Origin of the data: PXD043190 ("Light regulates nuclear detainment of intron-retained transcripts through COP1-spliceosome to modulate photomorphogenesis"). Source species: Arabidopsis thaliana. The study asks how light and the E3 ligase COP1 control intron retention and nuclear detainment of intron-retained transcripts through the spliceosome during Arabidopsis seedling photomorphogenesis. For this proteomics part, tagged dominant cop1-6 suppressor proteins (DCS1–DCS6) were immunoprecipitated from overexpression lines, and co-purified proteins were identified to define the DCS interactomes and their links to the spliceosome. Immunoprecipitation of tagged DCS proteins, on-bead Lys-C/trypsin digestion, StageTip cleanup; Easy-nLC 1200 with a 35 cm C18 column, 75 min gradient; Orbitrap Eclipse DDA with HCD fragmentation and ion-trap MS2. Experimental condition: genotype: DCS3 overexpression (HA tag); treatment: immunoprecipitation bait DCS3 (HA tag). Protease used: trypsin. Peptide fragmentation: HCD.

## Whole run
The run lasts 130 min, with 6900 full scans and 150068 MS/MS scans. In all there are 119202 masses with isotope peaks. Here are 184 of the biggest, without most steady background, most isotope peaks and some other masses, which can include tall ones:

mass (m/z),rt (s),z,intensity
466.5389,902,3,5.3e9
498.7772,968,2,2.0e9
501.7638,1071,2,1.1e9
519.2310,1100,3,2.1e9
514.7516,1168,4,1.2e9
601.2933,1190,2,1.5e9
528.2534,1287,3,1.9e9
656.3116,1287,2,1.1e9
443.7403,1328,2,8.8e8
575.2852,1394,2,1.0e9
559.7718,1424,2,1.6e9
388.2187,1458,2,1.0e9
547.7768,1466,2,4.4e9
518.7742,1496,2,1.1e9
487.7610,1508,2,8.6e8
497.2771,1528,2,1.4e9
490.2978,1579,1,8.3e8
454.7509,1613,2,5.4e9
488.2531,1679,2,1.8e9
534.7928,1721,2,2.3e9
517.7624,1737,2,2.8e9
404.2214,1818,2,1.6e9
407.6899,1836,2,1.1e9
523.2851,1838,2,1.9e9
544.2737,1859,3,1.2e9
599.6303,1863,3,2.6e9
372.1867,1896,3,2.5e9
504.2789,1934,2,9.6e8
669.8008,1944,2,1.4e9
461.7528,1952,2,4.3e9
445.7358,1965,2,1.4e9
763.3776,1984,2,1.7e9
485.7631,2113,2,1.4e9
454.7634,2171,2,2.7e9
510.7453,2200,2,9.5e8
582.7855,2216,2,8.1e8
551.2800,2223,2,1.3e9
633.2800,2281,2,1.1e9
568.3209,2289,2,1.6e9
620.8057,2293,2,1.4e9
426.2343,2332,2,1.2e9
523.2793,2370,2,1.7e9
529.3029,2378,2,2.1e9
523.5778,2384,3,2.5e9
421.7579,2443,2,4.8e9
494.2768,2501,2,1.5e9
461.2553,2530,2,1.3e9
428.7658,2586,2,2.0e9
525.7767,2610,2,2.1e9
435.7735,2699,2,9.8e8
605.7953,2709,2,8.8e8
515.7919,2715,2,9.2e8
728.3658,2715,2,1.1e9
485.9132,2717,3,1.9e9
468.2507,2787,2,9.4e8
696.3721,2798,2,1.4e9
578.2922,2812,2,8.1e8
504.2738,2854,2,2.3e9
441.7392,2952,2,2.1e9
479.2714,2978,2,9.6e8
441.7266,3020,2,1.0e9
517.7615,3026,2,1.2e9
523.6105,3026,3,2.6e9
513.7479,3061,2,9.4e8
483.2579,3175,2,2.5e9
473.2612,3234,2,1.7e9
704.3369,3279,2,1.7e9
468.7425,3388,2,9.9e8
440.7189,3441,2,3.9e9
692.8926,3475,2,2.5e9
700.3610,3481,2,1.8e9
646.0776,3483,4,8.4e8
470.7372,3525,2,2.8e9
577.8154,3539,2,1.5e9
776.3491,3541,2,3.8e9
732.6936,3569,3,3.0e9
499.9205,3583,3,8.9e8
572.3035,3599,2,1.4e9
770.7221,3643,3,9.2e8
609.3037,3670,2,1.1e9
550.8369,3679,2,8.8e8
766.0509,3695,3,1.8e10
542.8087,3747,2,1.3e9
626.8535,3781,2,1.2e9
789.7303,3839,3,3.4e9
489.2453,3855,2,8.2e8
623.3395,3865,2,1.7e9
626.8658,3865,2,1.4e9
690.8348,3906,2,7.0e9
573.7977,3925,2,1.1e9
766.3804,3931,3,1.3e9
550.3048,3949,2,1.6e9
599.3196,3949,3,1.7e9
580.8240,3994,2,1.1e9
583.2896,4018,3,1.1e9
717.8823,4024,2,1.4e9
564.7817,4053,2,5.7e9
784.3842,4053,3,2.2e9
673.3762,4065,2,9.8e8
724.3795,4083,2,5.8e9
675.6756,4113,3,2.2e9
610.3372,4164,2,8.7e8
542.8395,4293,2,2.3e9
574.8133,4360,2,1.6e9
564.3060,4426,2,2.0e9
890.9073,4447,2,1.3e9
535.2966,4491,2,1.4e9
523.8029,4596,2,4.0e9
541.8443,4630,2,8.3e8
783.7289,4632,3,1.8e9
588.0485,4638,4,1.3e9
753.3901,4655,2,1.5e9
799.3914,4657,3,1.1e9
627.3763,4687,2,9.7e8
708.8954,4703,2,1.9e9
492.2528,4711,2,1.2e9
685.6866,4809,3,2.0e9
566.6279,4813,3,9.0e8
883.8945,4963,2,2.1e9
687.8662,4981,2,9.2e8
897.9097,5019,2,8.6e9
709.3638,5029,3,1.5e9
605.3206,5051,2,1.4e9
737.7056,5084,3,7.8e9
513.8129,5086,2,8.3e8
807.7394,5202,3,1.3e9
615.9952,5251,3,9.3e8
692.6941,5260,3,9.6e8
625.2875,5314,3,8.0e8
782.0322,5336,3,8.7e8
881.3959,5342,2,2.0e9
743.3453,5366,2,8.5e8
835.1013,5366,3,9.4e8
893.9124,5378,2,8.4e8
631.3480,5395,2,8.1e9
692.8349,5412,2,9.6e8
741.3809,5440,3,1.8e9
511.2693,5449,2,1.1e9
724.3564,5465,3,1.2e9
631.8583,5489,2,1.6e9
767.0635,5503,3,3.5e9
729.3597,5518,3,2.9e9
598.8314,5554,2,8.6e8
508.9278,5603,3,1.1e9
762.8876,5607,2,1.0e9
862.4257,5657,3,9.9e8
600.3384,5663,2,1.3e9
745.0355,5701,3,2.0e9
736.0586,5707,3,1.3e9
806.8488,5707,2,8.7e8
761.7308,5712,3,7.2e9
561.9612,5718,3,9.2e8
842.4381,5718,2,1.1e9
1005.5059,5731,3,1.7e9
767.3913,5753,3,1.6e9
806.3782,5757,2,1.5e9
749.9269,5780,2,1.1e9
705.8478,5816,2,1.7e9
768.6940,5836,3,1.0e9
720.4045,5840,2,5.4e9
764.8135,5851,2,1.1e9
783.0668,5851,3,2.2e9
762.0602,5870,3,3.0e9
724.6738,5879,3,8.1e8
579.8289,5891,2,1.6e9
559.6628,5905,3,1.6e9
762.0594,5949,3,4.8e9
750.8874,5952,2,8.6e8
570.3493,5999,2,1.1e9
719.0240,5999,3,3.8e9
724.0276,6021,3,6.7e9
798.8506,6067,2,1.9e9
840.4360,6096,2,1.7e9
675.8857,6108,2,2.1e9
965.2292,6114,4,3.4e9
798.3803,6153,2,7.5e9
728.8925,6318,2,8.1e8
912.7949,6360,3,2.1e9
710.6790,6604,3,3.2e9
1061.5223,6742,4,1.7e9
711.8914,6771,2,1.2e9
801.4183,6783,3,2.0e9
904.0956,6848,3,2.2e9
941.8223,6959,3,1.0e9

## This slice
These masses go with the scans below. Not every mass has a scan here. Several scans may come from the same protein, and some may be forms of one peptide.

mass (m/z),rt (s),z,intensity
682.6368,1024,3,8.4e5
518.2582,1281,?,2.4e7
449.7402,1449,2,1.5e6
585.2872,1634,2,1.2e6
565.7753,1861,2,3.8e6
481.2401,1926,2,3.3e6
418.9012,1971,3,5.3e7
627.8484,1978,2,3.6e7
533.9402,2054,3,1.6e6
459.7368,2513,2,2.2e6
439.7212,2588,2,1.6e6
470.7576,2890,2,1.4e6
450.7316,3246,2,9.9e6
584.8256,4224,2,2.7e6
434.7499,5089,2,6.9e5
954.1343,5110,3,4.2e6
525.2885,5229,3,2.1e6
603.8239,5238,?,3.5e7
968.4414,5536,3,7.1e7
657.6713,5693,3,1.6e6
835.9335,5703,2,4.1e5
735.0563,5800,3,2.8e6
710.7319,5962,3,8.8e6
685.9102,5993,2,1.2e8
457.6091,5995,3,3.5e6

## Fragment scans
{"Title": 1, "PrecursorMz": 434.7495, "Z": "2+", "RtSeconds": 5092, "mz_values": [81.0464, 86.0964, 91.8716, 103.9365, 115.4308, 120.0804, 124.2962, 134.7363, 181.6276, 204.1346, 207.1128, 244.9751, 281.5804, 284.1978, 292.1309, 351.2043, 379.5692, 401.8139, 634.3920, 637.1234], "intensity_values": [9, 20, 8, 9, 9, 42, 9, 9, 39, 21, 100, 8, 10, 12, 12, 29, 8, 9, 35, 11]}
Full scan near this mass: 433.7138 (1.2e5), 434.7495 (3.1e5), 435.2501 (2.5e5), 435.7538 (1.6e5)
Peptide call: SFGLIFGK
Assignment confidence: 0.70
Other possibilities: other, 0.30
Ion assignments:
y2 204.1346
y3 351.2043
y6 634.3920
b3 292.1309
a2 207.1128
int GLI 284.1978
imm. L/I 86.0964
imm. F 120.0804

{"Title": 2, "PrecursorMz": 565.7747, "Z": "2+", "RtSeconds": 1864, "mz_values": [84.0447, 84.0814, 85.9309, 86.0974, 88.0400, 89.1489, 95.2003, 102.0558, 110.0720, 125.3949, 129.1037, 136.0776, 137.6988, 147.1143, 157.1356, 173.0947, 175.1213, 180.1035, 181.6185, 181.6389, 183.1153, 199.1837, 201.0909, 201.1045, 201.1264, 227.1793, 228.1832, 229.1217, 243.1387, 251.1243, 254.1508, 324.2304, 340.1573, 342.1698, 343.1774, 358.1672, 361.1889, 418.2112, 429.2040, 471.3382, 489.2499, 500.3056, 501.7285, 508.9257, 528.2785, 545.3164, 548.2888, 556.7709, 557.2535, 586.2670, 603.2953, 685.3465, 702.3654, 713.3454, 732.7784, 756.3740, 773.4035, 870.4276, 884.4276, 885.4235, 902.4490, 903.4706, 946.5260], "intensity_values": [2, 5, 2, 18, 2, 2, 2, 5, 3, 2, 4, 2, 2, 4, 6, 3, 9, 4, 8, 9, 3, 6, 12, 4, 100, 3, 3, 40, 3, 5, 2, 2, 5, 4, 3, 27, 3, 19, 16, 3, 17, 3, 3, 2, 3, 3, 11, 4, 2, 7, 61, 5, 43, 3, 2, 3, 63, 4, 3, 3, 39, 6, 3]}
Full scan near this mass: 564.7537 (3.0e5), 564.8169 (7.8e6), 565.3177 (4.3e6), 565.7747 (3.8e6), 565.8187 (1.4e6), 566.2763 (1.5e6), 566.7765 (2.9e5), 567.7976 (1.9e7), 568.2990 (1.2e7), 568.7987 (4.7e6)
Peptide call: DLEAVNAGGER
Assignment confidence: 0.99
Ion assignments:
y1 175.1213
y3 361.1889
y4 418.2112
y5 489.2499
y6 603.2953
y7 702.3654
y8 773.4035
y9 902.4490
b2 229.1217
b3 358.1672
b4 429.2040
b5 528.2785
y3-H2O 343.1774
y6-NH3 586.2670
y8-NH3 756.3740
y9-NH3 885.4235
b3-H2O 340.1573
a1 88.0400
a2 201.1264
int EA-CO 173.0947
int EA 201.0909
int LE 243.1387
imm. E-H2O 84.0447
imm. L/I 86.0974
imm. E 102.0558

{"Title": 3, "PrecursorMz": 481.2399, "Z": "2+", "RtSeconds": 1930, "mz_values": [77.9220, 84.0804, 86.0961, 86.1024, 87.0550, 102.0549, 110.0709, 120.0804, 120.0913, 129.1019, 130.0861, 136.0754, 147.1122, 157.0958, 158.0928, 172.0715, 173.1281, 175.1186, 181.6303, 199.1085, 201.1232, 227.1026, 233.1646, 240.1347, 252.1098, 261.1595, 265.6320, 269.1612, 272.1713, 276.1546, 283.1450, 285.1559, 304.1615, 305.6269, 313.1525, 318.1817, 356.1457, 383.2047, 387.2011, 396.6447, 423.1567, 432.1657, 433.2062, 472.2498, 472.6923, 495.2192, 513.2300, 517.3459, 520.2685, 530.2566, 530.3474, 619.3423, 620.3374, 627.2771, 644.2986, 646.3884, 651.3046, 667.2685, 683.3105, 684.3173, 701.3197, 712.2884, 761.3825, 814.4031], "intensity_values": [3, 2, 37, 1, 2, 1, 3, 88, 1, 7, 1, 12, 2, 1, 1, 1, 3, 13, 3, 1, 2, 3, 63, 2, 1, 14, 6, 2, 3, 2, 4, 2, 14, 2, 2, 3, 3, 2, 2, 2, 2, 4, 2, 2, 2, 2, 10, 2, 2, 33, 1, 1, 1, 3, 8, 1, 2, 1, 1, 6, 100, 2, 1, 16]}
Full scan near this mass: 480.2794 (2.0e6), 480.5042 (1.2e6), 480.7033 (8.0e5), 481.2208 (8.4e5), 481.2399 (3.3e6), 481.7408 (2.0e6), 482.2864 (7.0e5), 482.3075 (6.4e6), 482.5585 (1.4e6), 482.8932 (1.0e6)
Peptide call: FLGNPEER
Assignment confidence: 0.99
Ion assignments:
y1 175.1186
y2 304.1615
y3 433.2062
y4 530.2566
y4 2+ 265.6320
y5 644.2986
y6 701.3197
y7 814.4031
b2 261.1595
b3 318.1817
y1-NH3 158.0928
y4-NH3 513.2300
y5-NH3 627.2771
y6-H2O 683.3105
a2 233.1646
int GN 172.0715
int PE-CO 199.1085
int PE 227.1026
int LGN 285.1559
int PEE 356.1457
imm. L/I 86.0961
imm. N 87.0550
imm. E 102.0549
imm. F 120.0804

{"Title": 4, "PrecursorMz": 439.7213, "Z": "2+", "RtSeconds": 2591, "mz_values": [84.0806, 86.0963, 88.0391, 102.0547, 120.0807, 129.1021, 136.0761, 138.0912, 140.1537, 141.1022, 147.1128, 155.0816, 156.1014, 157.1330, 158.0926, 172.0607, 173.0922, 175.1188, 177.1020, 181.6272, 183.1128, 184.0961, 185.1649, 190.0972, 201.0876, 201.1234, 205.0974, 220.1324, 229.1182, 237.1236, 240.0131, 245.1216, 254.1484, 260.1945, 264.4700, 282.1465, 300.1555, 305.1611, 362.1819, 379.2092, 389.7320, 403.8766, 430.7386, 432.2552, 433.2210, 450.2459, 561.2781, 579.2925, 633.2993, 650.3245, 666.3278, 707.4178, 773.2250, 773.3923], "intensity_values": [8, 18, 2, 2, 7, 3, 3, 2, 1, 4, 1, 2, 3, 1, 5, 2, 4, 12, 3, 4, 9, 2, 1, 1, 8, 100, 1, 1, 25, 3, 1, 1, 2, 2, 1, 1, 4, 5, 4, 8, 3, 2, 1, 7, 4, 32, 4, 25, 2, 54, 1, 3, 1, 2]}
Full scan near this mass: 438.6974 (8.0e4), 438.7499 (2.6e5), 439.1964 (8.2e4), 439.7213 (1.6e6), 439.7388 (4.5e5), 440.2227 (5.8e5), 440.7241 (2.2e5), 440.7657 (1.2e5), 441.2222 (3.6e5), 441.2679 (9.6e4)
Peptide call: DLAEAGFR
Assignment confidence: 0.98
Ion assignments:
y1 175.1188
y3 379.2092
y4 450.2459
y5 579.2925
y6 650.3245
b2 229.1182
b3 300.1555
y1-NH3 158.0926
y2-NH3 305.1611
y3-NH3 362.1819
y4-NH3 433.2210
y5-H2O 561.2781
y6-NH3 633.2993
b3-H2O 282.1465
a1 88.0391
a2 201.1234
int AE-CO 173.0922
int GF-CO 177.1020
int AE 201.0876
int GF 205.0974
imm. L/I 86.0963
imm. E 102.0547
imm. F 120.0807

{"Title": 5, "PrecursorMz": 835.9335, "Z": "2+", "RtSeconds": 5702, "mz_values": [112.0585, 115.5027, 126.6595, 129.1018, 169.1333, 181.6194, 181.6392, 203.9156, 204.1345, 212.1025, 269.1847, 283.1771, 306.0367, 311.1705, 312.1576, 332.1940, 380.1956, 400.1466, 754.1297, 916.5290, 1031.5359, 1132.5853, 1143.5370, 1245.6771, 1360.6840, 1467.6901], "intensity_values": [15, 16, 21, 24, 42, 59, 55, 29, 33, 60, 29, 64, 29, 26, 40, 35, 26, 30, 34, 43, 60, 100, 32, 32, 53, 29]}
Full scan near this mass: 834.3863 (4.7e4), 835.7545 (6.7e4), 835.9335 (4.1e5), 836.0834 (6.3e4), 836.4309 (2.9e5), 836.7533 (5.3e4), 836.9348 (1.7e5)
Peptide call: GGPVDLTDDLDKLQGK
Assignment confidence: 0.90
Ion assignments:
y2 204.1345
y3 332.1940
y9 1031.5359
y10 1132.5853
y11 1245.6771
y12 1360.6840
b3 212.1025
b4 311.1705
y1-H2O 129.1018
a4 283.1771
int PVD 312.1576

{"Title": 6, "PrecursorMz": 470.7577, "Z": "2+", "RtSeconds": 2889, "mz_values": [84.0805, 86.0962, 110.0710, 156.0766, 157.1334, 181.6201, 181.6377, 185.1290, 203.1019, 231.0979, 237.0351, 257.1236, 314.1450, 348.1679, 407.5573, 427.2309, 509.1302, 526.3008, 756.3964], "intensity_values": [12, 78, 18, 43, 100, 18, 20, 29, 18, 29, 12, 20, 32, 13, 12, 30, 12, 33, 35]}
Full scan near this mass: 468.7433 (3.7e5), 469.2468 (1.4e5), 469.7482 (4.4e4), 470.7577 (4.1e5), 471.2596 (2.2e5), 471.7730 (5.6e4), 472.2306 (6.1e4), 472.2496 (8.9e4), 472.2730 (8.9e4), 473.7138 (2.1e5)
Peptide call: AITEVLGTH
Assignment confidence: 0.99
Ion assignments:
y1 156.0766
y2 257.1236
y3 314.1450
y4 427.2309
y5 526.3008
y7 756.3964
b2 185.1290
a2 157.1334
int TE-CO 203.1019
int TE 231.0979
imm. L/I 86.0962
imm. H 110.0710

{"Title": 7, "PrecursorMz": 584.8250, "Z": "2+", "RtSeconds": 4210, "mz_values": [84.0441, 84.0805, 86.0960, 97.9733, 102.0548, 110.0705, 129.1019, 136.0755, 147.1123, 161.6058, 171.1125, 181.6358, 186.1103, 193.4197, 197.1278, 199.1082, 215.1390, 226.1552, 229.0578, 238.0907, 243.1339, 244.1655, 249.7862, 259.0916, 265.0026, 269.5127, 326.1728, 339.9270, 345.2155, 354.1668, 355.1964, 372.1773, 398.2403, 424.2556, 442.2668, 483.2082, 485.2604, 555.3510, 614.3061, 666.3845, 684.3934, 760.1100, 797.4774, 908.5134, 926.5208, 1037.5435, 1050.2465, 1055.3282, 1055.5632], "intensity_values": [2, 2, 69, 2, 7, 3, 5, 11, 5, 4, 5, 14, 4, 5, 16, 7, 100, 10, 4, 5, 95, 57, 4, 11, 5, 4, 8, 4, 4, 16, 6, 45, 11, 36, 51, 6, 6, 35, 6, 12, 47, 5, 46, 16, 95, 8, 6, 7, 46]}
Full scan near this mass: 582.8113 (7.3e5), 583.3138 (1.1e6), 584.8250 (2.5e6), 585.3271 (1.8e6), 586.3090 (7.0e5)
Peptide call: IEEIELPTPK
Assignment confidence: 0.99
Ion assignments:
y1 147.1123
y2 244.1655
y3 345.2155
y4 442.2668
y5 555.3510
y6 684.3934
y7 797.4774
y8 926.5208
y9 1055.5632
b2 243.1339
b3 372.1773
b4 485.2604
b5 614.3061
y1-H2O 129.1019
y2-H2O 226.1552
y4-H2O 424.2556
y6-H2O 666.3845
y8-H2O 908.5134
y9-H2O 1037.5435
b3-H2O 354.1668
a2 215.1390
int PT-CO 171.1125
int PT 199.1082
int EE 259.0916
imm. E-H2O 84.0441
imm. K-NH3 84.0805
imm. L/I 86.0960
imm. E 102.0548

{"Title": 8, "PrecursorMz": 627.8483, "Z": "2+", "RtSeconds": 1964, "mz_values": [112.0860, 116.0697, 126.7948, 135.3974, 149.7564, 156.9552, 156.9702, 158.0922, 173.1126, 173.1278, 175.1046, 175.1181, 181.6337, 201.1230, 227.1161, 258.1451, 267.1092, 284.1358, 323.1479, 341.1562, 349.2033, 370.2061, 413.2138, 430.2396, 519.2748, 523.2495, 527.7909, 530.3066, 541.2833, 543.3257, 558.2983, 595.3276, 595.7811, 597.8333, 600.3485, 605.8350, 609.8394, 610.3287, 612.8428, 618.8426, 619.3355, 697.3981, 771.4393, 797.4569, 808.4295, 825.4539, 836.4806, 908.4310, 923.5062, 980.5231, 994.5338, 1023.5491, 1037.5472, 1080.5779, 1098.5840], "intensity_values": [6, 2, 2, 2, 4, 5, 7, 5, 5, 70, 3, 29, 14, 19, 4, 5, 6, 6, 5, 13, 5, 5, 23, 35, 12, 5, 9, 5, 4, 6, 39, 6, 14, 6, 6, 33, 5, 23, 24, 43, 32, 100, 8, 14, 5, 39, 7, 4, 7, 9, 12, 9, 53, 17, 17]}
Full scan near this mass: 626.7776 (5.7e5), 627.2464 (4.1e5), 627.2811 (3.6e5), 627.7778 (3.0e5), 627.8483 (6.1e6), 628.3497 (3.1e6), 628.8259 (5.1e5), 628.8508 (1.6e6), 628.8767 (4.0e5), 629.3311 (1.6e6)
Peptide call: SLGGSRPGLPTGR
Assignment confidence: 0.99
Ion assignments:
y1 175.1181
y4 430.2396
y5 543.3257
y6 600.3485
y7 697.3981
y7 2+ 349.2033
y11 2+ 527.7909
b2 201.1230
b3 258.1451
b6 558.2983
b9 825.4539
b11 1023.5491
b12 1080.5779
y1-NH3 158.0922
y4-NH3 413.2138
y8-NH3 836.4806
y9-NH3 923.5062
y10-NH3 980.5231
y11-NH3 1037.5472
y11-NH3 2+ 519.2748
b9-NH3 808.4295
a2 173.1278
a6 530.3066
a9 797.4569
parent-H2O 2+ 618.8426
parent-NH3 2+ 619.3355
imm. R-NH3 112.0860

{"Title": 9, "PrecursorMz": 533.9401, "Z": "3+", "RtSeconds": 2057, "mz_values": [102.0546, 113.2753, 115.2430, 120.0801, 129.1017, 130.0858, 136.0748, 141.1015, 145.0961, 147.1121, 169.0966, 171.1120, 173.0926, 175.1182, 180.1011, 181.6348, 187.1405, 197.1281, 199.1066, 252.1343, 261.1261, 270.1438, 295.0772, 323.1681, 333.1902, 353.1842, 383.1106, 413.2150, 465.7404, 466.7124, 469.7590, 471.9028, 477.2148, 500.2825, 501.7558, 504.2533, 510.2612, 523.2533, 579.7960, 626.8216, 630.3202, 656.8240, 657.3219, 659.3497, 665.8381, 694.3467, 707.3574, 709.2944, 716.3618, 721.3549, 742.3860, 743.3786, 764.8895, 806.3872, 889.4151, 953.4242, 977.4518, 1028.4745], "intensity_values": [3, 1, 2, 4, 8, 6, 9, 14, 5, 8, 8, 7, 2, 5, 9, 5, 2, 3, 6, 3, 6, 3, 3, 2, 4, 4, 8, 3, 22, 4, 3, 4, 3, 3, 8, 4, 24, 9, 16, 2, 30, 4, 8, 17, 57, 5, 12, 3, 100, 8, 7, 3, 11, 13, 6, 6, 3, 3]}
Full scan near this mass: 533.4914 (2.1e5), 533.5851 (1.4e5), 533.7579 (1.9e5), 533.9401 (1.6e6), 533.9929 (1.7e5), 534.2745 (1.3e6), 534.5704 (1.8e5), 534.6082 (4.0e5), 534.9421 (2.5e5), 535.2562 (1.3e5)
Peptide call: APTATLDNNEELRR
Assignment confidence: 0.99
Ion assignments:
y1 175.1182
y7 2+ 465.7404
y8 2+ 523.2533
y9 2+ 579.7960
y10 2+ 630.3202
y11 2+ 665.8381
y12 2+ 716.3618
y13 2+ 764.8895
y13 3+ 510.2612
b2 169.0966
b3 270.1438
y8-NH3 1028.4745
y11-NH3 2+ 657.3219
y12-H2O 2+ 707.3574
b3-H2O 252.1343
b4-H2O 323.1681
a2 141.1015
int TA-CO 145.0961
int PT-CO 171.1120
int TA 173.0926
int PT 199.1066
imm. E 102.0546

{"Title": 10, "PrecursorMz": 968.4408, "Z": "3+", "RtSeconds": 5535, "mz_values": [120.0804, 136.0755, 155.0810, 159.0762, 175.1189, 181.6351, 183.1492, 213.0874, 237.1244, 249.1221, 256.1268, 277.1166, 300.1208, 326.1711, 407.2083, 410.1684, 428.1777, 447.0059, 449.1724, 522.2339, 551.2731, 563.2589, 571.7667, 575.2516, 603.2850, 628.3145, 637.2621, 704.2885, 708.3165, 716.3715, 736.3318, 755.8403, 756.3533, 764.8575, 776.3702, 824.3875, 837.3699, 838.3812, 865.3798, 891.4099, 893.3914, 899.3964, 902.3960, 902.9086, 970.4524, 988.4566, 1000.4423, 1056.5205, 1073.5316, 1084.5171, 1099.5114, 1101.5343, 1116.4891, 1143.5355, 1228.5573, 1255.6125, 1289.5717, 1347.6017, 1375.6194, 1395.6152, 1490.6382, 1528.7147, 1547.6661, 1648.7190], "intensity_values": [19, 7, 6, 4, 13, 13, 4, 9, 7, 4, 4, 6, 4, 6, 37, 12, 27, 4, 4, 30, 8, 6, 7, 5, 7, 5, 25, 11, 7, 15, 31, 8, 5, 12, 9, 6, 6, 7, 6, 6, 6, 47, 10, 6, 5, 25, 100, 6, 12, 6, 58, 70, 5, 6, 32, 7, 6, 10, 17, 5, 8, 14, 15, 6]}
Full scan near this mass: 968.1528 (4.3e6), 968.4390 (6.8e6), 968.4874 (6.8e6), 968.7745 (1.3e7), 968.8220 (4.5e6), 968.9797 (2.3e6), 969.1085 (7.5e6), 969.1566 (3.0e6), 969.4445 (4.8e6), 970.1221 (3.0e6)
Peptide call: LPDSFRPSSNPGTGDFEVTYVDDTMR
Assignment confidence: 0.99
Ion assignments:
y1 175.1189
y3 407.2083
y4 522.2339
y5 637.2621
y6 736.3318
y7 899.3964
y8 1000.4423
y9 1099.5114
y10 1228.5573
y11 1375.6194
y12 1490.6382
y13 1547.6661
y14 1648.7190
y23 2+ 1289.5717
y25 2+ 1395.6152
b3 326.1711
b6 716.3715
b10 1101.5343
b10 2+ 551.2731
b12 1255.6125
b12 2+ 628.3145
b15 1528.7147
b15 2+ 764.8575
b16 2+ 838.3812
b17 2+ 902.9086
b20 2+ 1084.5171
y16-NH3 2+ 893.3914
b9-NH3 970.4524
b15-H2O 2+ 755.8403
b15-NH3 2+ 756.3533
a2 183.1492
int PG 155.0810
int GT 159.0762
int PD 213.0874
int FE-CO 249.1221
int FE 277.1166
int PDS 300.1208
int PGTGD 428.1777
int PDSFR 603.2850
imm. F 120.0804
imm. Y 136.0755

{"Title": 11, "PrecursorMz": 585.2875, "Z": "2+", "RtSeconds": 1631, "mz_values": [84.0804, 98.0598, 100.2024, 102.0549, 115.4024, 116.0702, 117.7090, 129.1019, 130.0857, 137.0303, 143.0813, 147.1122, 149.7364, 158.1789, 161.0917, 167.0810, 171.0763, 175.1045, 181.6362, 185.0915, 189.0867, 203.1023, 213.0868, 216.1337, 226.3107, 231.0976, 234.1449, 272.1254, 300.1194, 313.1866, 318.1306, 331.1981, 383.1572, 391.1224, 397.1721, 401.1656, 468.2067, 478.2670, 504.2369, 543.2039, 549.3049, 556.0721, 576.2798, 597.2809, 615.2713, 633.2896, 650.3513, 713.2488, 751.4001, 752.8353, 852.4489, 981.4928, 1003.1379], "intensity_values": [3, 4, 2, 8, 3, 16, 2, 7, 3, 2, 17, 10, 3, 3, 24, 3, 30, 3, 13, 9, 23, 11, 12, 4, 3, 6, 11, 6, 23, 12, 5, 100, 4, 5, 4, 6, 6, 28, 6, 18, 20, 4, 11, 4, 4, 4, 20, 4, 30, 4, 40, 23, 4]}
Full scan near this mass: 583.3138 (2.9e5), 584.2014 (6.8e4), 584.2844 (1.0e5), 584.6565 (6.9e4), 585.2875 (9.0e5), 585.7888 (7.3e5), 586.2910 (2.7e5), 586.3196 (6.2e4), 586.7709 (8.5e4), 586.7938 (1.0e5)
Peptide call: STETTTAFPSK
Assignment confidence: 0.99
Ion assignments:
y1 147.1122
y2 234.1449
y3 331.1981
y4 478.2670
y5 549.3049
y6 650.3513
y7 751.4001
y8 852.4489
y9 981.4928
b2 189.0867
b3 318.1306
y1-H2O 129.1019
y1-NH3 130.0857
y2-H2O 216.1337
y3-H2O 313.1866
b2-H2O 171.0763
b3-H2O 300.1194
b4-H2O 401.1656
a2 161.0917
parent-H2O 2+ 576.2798
int PS-H2O 167.0810
int PS 185.0915
int TT 203.1023
int TE-H2O 213.0868
int TE 231.0976
imm. K-NH3 84.0804
imm. E 102.0549

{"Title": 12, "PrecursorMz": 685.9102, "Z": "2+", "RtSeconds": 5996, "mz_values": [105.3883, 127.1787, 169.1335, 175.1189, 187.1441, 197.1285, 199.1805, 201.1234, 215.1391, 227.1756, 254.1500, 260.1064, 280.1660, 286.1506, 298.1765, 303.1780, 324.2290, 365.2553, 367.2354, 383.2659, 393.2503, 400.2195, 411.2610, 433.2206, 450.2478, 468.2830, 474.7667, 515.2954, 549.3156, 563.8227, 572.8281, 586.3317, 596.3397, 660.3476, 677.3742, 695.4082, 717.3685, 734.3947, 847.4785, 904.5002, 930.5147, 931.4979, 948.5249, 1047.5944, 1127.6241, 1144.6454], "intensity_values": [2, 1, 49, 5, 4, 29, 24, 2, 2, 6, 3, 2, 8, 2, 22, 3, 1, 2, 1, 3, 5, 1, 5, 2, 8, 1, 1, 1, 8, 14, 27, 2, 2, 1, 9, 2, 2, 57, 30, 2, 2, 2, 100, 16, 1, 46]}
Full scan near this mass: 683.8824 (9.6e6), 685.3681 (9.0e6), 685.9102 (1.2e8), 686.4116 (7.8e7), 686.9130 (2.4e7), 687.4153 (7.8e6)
Peptide call: LIPVTLGQVFQR
Assignment confidence: 0.99
Ion assignments:
y1 175.1189
y2 303.1780
y3 450.2478
y4 549.3156
y5 677.3742
y6 734.3947
y7 847.4785
y8 948.5249
y8 2+ 474.7667
y9 1047.5944
y10 1144.6454
y10 2+ 572.8281
b2 227.1756
b3 324.2290
y2-NH3 286.1506
y3-NH3 433.2206
y5-NH3 660.3476
y6-NH3 717.3685
y8-H2O 930.5147
y8-NH3 931.4979
y9-H2O 2+ 515.2954
y10-NH3 1127.6241
y10-H2O 2+ 563.8227
a2 199.1805
int PV-CO 169.1335
int TL-CO 187.1441
int PV 197.1285
int VT 201.1234
int TL 215.1391
int PVT-H2O 280.1660
int PVT 298.1765
int TLGQ 400.2195
int IPVT 411.2610
int PVTLG 468.2830
int PVTLGQ 596.3397

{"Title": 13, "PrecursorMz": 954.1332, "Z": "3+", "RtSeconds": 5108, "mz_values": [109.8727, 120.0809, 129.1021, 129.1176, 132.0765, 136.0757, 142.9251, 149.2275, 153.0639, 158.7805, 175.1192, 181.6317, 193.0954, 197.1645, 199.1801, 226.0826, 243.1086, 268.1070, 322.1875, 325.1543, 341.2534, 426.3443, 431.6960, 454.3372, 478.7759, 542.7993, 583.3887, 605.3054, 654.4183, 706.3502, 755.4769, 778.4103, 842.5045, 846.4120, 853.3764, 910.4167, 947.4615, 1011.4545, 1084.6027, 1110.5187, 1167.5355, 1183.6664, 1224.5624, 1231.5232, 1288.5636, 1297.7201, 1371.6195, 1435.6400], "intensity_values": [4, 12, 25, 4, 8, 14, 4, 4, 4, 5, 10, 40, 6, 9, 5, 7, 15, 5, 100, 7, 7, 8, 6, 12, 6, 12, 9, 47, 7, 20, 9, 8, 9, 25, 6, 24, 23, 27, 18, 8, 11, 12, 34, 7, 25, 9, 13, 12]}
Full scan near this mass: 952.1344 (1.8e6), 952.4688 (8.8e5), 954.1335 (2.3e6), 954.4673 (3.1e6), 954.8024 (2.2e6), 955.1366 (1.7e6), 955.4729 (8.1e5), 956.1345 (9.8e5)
Peptide call: unidentified

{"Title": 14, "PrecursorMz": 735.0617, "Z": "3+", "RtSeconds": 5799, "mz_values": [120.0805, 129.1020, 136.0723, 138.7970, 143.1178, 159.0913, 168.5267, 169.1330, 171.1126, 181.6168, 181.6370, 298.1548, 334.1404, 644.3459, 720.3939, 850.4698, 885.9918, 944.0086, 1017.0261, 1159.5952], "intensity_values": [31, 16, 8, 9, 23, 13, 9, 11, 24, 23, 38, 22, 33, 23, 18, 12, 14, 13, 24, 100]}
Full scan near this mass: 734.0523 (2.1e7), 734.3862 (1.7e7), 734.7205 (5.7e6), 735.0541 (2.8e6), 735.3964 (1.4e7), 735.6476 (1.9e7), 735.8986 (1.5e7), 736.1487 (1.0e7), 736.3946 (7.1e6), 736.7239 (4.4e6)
Peptide call: VAFDALLWKPVNEGSSQITK
Assignment confidence: 0.90
Ion assignments:
y7 720.3939
y11 1159.5952
y12 2+ 644.3459
y15 2+ 850.4698
y16 2+ 885.9918
y18 2+ 1017.0261
b2 171.1126
y1-H2O 129.1020
a2 143.1178
int AFD 334.1404
imm. F 120.0805
imm. W 159.0913

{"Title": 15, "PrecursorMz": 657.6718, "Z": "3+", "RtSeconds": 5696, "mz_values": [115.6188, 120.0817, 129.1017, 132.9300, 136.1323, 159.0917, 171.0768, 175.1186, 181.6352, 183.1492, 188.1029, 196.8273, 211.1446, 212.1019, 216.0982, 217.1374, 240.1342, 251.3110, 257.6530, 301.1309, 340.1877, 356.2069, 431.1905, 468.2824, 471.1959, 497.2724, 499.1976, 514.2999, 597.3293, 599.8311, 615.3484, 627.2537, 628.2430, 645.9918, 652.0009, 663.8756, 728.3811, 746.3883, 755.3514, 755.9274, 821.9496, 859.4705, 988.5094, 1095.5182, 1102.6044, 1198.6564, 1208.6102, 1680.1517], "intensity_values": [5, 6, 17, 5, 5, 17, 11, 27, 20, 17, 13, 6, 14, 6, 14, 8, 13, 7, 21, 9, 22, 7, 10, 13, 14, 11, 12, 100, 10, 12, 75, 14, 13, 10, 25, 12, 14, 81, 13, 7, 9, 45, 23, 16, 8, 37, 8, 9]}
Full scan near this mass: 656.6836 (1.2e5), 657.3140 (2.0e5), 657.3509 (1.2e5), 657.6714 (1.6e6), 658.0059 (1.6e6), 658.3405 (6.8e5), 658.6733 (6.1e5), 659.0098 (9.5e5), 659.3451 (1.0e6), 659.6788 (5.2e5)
Peptide call: QSNWEKPLELMTPLER
Assignment confidence: 0.99
Ion assignments:
y1 175.1186
y4 514.2999
y4 2+ 257.6530
y5 615.3484
y6 746.3883
y7 859.4705
y8 988.5094
y10 1198.6564
y10 2+ 599.8311
y11 2+ 663.8756
b2 216.0982
y4-NH3 497.2724
y5-H2O 597.3293
y6-H2O 728.3811
b4-NH3 499.1976
b5-H2O 627.2537
b5-NH3 628.2430
b6-H2O 755.3514
b9-NH3 1095.5182
b10-NH3 1208.6102
a2 188.1029
parent-NH3 3+ 652.0009
int PL-CO 183.1492
int PL 211.1446
int NW 301.1309
int PLE 340.1877
int EKPL 468.2824
imm. W 159.0917

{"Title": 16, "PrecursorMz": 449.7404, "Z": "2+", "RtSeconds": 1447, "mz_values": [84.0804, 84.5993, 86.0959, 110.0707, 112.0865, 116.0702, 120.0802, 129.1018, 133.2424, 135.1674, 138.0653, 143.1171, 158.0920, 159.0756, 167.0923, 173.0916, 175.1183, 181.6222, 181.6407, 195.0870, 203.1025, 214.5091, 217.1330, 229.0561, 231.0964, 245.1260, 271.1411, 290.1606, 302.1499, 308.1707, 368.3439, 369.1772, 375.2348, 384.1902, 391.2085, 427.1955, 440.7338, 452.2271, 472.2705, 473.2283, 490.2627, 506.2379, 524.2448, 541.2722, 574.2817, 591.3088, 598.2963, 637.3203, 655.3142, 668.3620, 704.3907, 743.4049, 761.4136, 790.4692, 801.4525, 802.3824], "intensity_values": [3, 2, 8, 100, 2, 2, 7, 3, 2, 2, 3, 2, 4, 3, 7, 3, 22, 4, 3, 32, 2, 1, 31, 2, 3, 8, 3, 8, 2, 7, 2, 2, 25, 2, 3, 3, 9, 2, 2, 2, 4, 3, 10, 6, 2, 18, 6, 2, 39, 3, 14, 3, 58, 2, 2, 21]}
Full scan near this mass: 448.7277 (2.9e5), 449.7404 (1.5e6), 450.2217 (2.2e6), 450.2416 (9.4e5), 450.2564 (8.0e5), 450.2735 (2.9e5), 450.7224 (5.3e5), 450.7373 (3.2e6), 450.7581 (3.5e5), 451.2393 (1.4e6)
Peptide call: HGITDLSR
Assignment confidence: 0.99
Ion assignments:
y1 175.1183
y3 375.2348
y4 490.2627
y5 591.3088
y6 704.3907
y7 761.4136
b2 195.0870
b3 308.1707
b5 524.2448
y1-NH3 158.0920
y2-NH3 245.1260
y5-NH3 574.2817
y7-H2O 743.4049
b3-H2O 290.1606
b4-H2O 391.2085
b5-H2O 506.2379
a2 167.0923
parent-H2O 2+ 440.7338
imm. L/I 86.0959
imm. H 110.0707
imm. R-NH3 112.0865

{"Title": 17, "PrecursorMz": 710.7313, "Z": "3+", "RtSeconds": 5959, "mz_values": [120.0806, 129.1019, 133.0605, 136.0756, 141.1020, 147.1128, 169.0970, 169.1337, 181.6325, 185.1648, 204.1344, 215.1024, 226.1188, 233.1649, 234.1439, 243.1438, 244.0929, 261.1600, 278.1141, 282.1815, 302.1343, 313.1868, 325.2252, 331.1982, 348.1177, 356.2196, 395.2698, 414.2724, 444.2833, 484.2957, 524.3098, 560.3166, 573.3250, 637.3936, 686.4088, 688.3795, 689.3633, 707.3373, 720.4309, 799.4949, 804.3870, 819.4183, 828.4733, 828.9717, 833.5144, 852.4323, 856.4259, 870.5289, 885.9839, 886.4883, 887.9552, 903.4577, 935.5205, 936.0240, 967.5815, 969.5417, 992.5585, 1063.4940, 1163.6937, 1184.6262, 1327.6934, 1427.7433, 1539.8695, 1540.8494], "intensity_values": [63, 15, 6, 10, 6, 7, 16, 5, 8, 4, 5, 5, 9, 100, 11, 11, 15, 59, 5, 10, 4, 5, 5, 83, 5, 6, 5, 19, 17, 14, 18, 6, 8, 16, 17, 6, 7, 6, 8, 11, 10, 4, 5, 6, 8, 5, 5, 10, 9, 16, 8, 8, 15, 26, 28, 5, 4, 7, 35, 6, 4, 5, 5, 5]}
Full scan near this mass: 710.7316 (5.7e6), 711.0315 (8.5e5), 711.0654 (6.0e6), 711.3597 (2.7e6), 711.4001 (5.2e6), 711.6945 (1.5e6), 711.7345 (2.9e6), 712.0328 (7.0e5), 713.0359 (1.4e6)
Peptide call: FLVDSYNKPVPAILEIPSK
Assignment confidence: 0.99
Ion assignments:
y1 147.1128
y2 234.1439
y3 331.1982
y4 444.2833
y5 573.3250
y6 686.4088
y7 799.4949
y8 870.5289
y9 967.5815
y9 2+ 484.2957
y11 1163.6937
y15 2+ 828.4733
y16 2+ 885.9839
y17 2+ 935.5205
b2 261.1600
y1-H2O 129.1019
y3-H2O 313.1868
y12-H2O 2+ 637.3936
b6-H2O 707.3373
b14-H2O 1539.8695
b14-NH3 1540.8494
a2 233.1649
int PA-CO 141.1020
int PA 169.0970
int VD 215.1024
int NK 243.1438
int YN 278.1141
int PAI 282.1815
int VDS 302.1343
int KPV 325.2252
int ILE 356.2196
int PAILE 524.3098
imm. F 120.0806
imm. Y 136.0756
y15 2+ iso1 828.9717
y16 2+ iso1 886.4883
y17 2+ iso1 936.0240

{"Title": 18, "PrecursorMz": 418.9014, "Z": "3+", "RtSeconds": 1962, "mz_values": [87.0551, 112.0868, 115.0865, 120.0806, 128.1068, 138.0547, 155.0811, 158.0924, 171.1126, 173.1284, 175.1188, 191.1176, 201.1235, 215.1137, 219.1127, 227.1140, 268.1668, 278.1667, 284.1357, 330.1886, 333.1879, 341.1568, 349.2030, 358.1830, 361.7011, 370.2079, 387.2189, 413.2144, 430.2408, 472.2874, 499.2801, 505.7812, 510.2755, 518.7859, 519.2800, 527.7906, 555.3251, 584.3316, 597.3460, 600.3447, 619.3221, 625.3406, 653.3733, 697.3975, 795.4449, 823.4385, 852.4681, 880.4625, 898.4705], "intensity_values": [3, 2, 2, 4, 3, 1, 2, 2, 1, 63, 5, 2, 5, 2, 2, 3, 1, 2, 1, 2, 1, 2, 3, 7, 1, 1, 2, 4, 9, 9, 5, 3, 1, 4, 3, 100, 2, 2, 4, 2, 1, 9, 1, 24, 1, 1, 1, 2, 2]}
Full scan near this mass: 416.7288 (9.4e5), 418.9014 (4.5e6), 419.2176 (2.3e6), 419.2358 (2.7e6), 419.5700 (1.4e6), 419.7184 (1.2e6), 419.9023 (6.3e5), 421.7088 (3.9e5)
The same neutral mass as scan 8, at another charge and at about the same time. The peaks in common include that scan's b2, y1, y4, y6, y7, y7 2+ and y11 2+.
Peptide call: SLGGSRPGLPTGR
Assignment confidence: 0.99
Ion assignments:
y1 175.1188
y3 333.1879
y4 430.2408
y6 600.3447
y7 697.3975
y7 2+ 349.2030
y10 2+ 499.2801
y11 2+ 527.7906
y12 2+ 584.3316
b2 201.1235
y1-NH3 158.0924
y2-NH3 215.1137
y4-NH3 413.2144
y11-H2O 2+ 518.7859
y11-NH3 2+ 519.2800
a2 173.1284
int PG 155.0811
int LG 171.1126
int PGL 268.1668
int GGSR 358.1830
imm. R-NH3 112.0868

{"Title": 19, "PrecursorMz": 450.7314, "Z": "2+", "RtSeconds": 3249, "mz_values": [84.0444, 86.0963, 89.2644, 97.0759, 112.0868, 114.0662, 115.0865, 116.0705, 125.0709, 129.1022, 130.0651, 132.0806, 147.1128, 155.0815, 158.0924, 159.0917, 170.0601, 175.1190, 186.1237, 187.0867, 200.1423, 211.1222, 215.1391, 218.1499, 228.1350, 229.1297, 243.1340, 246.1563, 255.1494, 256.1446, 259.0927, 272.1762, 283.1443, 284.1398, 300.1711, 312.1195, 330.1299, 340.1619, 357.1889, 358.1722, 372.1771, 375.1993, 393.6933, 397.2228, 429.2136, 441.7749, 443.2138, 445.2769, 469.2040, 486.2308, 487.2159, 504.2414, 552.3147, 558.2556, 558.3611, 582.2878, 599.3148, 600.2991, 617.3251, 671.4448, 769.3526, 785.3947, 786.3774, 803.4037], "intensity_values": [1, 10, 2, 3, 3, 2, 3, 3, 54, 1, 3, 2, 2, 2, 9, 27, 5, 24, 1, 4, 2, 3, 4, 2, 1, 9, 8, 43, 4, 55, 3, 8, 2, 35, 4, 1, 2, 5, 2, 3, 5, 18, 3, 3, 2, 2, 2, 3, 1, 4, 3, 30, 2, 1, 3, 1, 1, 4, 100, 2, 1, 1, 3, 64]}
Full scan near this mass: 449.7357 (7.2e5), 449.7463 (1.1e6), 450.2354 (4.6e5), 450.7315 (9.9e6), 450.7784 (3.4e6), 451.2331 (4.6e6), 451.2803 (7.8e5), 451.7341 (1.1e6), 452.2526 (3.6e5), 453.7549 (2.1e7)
Peptide call: unknown

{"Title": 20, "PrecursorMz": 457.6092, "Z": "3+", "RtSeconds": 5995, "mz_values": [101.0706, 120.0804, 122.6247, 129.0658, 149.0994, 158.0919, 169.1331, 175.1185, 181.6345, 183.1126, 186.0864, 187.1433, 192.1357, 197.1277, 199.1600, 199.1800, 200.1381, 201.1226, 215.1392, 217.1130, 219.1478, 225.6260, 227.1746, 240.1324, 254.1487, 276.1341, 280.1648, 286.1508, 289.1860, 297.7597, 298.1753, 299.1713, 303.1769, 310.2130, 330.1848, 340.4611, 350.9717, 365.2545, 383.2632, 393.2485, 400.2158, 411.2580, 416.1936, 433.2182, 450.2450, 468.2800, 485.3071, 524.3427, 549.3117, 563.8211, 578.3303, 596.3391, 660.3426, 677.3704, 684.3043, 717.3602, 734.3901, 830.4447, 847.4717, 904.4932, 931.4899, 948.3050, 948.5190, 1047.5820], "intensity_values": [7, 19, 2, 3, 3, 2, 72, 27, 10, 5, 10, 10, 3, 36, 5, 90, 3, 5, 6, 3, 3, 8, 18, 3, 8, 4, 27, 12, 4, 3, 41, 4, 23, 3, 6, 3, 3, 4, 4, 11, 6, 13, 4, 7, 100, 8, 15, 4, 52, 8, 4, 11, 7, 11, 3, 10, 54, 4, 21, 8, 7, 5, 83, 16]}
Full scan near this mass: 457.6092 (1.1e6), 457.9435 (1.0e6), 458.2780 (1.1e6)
The same neutral mass as scan 12, at another charge and at about the same time. Shared peaks include scan 12's y2, y3, y4, y5, y6, y7, y8 and y9.
Peptide call: LIPVTLGQVFQR
Assignment confidence: 0.99
Ion assignments:
y1 175.1185
y2 303.1769
y3 450.2450
y3 2+ 225.6260
y4 549.3117
y5 677.3704
y6 734.3901
y7 847.4717
y8 948.5190
y9 1047.5820
b2 227.1746
b5 524.3427
y1-NH3 158.0919
y2-NH3 286.1508
y3-NH3 433.2182
y3-NH3 2+ 217.1130
y5-NH3 660.3426
y6-NH3 717.3602
y7-NH3 830.4447
y8-NH3 931.4899
y10-H2O 2+ 563.8211
a2 199.1800
int PV-CO 169.1331
int VT-H2O 183.1126
int GQ 186.0864
int TL-CO 187.1433
int PV 197.1277
int VT 201.1226
int TL 215.1392
int FQ 276.1341
int PVT-H2O 280.1648
int PVT 298.1753
int LGQ 299.1713
int IPV 310.2130
int TLGQ 400.2158
int IPVT 411.2580
int PVTLG 468.2800
int PVTLGQ 596.3391
imm. Q 101.0706
imm. F 120.0804

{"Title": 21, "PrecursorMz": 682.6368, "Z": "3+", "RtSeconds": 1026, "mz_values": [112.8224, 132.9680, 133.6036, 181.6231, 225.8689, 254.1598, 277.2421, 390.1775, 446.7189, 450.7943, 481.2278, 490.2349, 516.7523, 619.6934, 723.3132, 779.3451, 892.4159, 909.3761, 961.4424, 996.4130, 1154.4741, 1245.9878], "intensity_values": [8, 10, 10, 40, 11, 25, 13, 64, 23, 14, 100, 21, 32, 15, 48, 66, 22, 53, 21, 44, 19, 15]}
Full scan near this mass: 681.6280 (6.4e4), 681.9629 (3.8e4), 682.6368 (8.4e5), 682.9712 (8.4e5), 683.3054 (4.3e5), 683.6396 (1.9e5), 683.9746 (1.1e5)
Peptide call: RPHSDADLSASGESGTDESK
Assignment confidence: 0.90
Ion assignments:
y7 723.3132
y9 909.3761
y10 996.4130
y12 1154.4741
b2 254.1598
b7 779.3451
b7 2+ 390.1775
b8 892.4159
b8 2+ 446.7189
b9 2+ 490.2349
b9-H2O 961.4424
b9-H2O 2+ 481.2278
b10-H2O 2+ 516.7523

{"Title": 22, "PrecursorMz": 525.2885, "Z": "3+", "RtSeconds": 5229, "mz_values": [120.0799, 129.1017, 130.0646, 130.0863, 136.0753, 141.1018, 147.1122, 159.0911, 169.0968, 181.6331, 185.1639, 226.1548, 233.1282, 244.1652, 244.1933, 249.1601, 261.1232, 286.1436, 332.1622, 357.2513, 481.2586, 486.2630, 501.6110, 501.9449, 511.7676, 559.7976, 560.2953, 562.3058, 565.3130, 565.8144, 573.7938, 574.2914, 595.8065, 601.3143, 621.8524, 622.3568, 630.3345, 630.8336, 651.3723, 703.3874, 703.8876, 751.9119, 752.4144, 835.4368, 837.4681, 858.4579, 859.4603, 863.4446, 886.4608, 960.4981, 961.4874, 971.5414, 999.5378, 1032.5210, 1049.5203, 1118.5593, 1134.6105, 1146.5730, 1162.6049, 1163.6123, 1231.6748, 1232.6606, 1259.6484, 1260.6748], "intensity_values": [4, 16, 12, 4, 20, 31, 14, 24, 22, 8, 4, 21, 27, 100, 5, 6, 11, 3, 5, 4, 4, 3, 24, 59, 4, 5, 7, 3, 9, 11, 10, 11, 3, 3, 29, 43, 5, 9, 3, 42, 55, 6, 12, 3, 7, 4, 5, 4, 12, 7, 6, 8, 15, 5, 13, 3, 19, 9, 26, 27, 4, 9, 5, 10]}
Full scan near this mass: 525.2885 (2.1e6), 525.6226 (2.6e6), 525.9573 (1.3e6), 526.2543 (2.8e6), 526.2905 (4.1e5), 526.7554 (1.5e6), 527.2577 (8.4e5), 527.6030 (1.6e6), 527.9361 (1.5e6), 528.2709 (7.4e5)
Peptide call: APYLERPGFWLPK
Assignment confidence: 0.99
Ion assignments:
y1 147.1122
y2 244.1652
y3 357.2513
y9 2+ 565.3130
y10 2+ 621.8524
y11 2+ 703.3874
y12 2+ 751.9119
y12 3+ 501.6110
b2 169.0968
b3 332.1622
b5 574.2914
y1-H2O 129.1017
y1-NH3 130.0863
y2-H2O 226.1548
a2 141.1018
int PGFWL 601.3143
imm. F 120.0799
imm. Y 136.0753
imm. W 159.0911
y9 2+ iso1 565.8144
y10 2+ iso1 622.3568
y11 2+ iso1 703.8876

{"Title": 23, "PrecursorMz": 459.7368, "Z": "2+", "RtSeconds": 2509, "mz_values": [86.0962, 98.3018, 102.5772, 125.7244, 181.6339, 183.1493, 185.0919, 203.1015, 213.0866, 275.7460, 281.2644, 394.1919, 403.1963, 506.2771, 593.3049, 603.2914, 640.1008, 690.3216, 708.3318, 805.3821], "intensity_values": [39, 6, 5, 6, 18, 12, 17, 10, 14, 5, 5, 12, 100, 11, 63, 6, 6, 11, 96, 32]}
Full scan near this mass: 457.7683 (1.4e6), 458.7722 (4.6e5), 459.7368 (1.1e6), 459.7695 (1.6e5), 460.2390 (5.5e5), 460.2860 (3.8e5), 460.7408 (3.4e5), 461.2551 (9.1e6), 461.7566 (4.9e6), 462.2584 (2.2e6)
Peptide call: LPDSFRPS
Assignment confidence: 0.99
Ion assignments:
y2 203.1015
y4 506.2771
y5 593.3049
y6 708.3318
y7 805.3821
y7 2+ 403.1963
y2-H2O 185.0919
y6-H2O 690.3216
y7-H2O 2+ 394.1919
a2 183.1493
int PD 213.0866
int PDSFR 603.2914
imm. L/I 86.0962

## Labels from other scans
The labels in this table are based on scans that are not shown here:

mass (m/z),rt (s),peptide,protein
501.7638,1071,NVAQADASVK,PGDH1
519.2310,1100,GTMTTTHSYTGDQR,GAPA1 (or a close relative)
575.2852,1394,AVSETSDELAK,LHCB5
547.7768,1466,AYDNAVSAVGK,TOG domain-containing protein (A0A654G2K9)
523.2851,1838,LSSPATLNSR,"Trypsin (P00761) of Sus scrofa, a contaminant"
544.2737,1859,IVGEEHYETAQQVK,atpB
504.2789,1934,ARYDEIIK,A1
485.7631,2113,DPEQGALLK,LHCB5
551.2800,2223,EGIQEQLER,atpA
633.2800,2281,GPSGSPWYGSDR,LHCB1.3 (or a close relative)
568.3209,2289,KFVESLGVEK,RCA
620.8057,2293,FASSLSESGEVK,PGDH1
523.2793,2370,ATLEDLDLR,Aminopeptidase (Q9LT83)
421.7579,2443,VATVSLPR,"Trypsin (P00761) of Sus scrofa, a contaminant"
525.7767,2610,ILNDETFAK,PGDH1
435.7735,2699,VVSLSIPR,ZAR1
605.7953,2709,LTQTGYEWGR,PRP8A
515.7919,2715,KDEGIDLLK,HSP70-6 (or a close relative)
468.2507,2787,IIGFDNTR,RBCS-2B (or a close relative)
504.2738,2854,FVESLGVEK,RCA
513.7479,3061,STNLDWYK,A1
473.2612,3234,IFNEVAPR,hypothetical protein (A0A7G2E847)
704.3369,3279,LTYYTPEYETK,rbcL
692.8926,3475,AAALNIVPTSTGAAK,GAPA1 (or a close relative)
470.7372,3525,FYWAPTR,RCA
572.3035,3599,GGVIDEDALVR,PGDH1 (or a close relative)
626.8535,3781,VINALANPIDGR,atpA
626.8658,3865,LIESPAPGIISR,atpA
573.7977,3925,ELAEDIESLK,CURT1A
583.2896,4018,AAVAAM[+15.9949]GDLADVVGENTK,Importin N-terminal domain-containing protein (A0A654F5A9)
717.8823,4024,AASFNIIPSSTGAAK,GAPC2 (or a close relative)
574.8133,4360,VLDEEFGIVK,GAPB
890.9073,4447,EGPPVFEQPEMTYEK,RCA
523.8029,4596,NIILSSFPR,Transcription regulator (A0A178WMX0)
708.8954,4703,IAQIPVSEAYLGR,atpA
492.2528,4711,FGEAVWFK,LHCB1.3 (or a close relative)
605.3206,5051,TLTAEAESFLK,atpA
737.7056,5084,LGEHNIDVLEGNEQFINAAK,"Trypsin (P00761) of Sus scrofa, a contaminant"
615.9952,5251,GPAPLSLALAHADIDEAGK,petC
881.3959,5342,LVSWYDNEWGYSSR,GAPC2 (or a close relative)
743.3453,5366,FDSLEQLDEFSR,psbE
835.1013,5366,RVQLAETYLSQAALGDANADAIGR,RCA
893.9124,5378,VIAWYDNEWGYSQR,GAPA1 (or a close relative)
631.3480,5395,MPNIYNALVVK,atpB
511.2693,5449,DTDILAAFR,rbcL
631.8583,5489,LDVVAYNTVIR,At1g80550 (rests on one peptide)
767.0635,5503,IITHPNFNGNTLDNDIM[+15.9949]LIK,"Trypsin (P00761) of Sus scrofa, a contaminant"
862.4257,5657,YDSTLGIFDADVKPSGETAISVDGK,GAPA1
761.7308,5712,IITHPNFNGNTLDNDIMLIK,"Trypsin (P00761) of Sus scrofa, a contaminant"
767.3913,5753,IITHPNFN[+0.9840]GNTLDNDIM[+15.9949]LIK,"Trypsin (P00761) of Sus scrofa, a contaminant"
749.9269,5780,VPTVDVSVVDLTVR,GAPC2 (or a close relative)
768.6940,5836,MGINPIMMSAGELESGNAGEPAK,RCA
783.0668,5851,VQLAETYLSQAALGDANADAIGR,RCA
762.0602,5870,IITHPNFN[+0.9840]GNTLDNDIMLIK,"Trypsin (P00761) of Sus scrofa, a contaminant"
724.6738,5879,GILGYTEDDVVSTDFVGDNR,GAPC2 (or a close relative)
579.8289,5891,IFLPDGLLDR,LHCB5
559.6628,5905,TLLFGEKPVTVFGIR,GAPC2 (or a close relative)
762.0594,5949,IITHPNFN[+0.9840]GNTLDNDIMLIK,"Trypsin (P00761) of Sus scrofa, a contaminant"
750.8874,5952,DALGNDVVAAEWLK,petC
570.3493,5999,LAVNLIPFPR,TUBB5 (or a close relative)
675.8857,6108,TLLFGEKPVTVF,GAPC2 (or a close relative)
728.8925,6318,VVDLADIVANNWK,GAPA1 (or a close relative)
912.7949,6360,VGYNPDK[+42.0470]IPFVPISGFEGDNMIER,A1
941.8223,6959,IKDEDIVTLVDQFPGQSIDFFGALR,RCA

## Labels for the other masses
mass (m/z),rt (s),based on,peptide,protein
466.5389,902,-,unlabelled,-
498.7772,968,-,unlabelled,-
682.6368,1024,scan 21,RPHSDADLSASGESGTDESK,hypothetical protein (A0A7G2EN65)
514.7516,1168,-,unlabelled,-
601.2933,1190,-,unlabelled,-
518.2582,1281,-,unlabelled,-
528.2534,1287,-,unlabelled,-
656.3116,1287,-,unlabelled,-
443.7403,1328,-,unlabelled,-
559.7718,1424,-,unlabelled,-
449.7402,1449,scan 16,HGITDLSR,hypothetical protein (A0A7G2EN65)
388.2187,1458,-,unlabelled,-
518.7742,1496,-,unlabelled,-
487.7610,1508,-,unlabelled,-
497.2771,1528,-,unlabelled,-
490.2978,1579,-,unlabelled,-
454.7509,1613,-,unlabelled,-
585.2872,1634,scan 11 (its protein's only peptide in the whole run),STETTTAFPSK,NUP50B (rests on one peptide)
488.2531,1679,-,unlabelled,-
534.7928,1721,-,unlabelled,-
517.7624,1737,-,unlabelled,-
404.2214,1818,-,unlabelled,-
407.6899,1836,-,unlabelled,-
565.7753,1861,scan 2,DLEAVNAGGER,CHR11
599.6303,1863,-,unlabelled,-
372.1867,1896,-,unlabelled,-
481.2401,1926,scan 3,FLGNPEER,CHR11 (or a close relative)
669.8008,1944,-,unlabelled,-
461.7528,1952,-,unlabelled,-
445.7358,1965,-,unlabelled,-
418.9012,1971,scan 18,SLGGSRPGLPTGR,PAP6
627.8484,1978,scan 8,SLGGSRPGLPTGR,PAP6
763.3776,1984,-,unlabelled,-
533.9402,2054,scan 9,APTATLDNNEELRR,MAGL15
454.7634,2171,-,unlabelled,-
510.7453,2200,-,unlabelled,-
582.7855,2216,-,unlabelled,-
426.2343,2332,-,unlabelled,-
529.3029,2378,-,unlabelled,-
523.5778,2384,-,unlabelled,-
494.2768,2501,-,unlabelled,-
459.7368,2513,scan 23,LPDSFRPS,PAP6
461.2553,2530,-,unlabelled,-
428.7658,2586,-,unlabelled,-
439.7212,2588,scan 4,DLAEAGFR,MAGL15
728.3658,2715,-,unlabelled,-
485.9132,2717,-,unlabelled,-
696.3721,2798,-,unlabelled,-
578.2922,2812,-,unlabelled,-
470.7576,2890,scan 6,AITEVLGTH,BPG2
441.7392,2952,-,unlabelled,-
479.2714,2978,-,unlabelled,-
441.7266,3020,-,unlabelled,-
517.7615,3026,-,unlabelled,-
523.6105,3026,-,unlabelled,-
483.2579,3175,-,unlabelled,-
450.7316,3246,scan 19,unlabelled,-
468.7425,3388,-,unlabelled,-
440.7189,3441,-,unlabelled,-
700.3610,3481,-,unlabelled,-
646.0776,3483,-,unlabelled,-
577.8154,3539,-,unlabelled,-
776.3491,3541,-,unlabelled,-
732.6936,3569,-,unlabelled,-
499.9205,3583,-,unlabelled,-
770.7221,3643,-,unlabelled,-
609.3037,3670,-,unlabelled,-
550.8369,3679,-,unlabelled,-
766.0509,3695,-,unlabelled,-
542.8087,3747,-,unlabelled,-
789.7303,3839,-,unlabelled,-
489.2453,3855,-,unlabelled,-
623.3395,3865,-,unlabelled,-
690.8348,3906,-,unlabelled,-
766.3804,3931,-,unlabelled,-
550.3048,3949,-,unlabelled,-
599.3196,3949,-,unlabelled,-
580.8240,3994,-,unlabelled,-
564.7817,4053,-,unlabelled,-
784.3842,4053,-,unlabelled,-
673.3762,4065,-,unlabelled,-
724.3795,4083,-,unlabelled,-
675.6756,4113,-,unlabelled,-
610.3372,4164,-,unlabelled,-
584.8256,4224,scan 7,IEEIELPTPK,PRMT11
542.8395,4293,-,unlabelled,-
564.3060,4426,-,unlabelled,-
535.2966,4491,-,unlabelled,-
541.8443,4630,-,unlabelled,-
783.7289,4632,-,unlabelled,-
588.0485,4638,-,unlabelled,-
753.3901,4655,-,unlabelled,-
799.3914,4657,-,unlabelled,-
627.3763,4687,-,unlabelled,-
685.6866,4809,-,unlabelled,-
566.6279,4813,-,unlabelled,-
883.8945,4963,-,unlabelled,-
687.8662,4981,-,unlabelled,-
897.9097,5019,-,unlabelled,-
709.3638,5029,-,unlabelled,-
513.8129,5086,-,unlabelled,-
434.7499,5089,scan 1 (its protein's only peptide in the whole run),SFGLIFGK (uncertain),"ABCI11, if the peptide is right (rests on one peptide)"
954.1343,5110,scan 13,unlabelled,-
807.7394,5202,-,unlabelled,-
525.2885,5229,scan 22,APYLERPGFWLPK,BPG2
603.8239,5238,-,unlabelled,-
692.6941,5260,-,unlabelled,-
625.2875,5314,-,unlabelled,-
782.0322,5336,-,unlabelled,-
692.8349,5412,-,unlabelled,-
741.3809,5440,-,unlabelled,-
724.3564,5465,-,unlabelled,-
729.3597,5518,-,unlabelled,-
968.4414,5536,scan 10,LPDSFRPSSNPGTGDFEVTYVDDTMR,PAP6
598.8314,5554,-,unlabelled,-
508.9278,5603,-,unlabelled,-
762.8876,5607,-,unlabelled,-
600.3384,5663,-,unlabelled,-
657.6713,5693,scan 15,QSNWEKPLELMTPLER,PRP40A
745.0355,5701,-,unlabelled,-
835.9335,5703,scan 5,GGPVDLTDDLDKLQGK,PAP6
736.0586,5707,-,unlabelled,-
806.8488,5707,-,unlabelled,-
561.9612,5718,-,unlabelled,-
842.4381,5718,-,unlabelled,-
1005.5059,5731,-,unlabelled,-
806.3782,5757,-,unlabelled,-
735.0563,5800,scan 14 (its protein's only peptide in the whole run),VAFDALLWKPVNEGSSQITK,At2g32450 (rests on one peptide)
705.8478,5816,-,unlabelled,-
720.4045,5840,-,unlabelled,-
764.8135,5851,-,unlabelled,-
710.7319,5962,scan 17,FLVDSYNKPVPAILEIPSK,VHA-F
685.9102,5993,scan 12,LIPVTLGQVFQR,PAP6
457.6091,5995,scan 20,LIPVTLGQVFQR,PAP6
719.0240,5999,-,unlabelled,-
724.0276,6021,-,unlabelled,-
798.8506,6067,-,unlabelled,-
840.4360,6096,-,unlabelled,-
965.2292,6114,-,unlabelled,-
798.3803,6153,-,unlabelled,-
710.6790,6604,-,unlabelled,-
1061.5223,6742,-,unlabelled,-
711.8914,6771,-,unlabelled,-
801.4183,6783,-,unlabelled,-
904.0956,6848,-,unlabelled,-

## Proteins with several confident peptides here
- Scans 2 and 3: 2 peptides of ISWI chromatin-remodeling complex ATPase CHR11 (CHR11, Q8RWY3). These scans cover residues 269-276 and 440-450 of its 1056 residues. 1 of the peptides could also come from a close relative.
- Scans 4 and 9: 2 peptides of Alpha/beta-Hydrolases superfamily protein (MAGL15, A0A1P8B9I4). These scans cover residues 34-47 and 256-263 of its 383 residues.
- Scans 5, 8, 10, 12, 18, 20 and 23: 5 peptides of Plastid-lipid-associated protein 6, chloroplastic (PAP6, Q9LW57). These scans cover residues 123-138, 151-175 and 244-269 of its 284 residues.
- Scans 6 and 22: 2 peptides of GTP-binding protein BRASSINAZOLE INSENSITIVE PALE GREEN 2, chloroplastic (BPG2, Q8W4I6). These scans cover residues 614-635 of its 660 residues.
- Scans 16 and 21: 2 peptides of hypothetical protein (AT9943_LOCUS11197, A0A7G2EN65). These scans cover residues 32-51 and 257-264 of its 623 residues.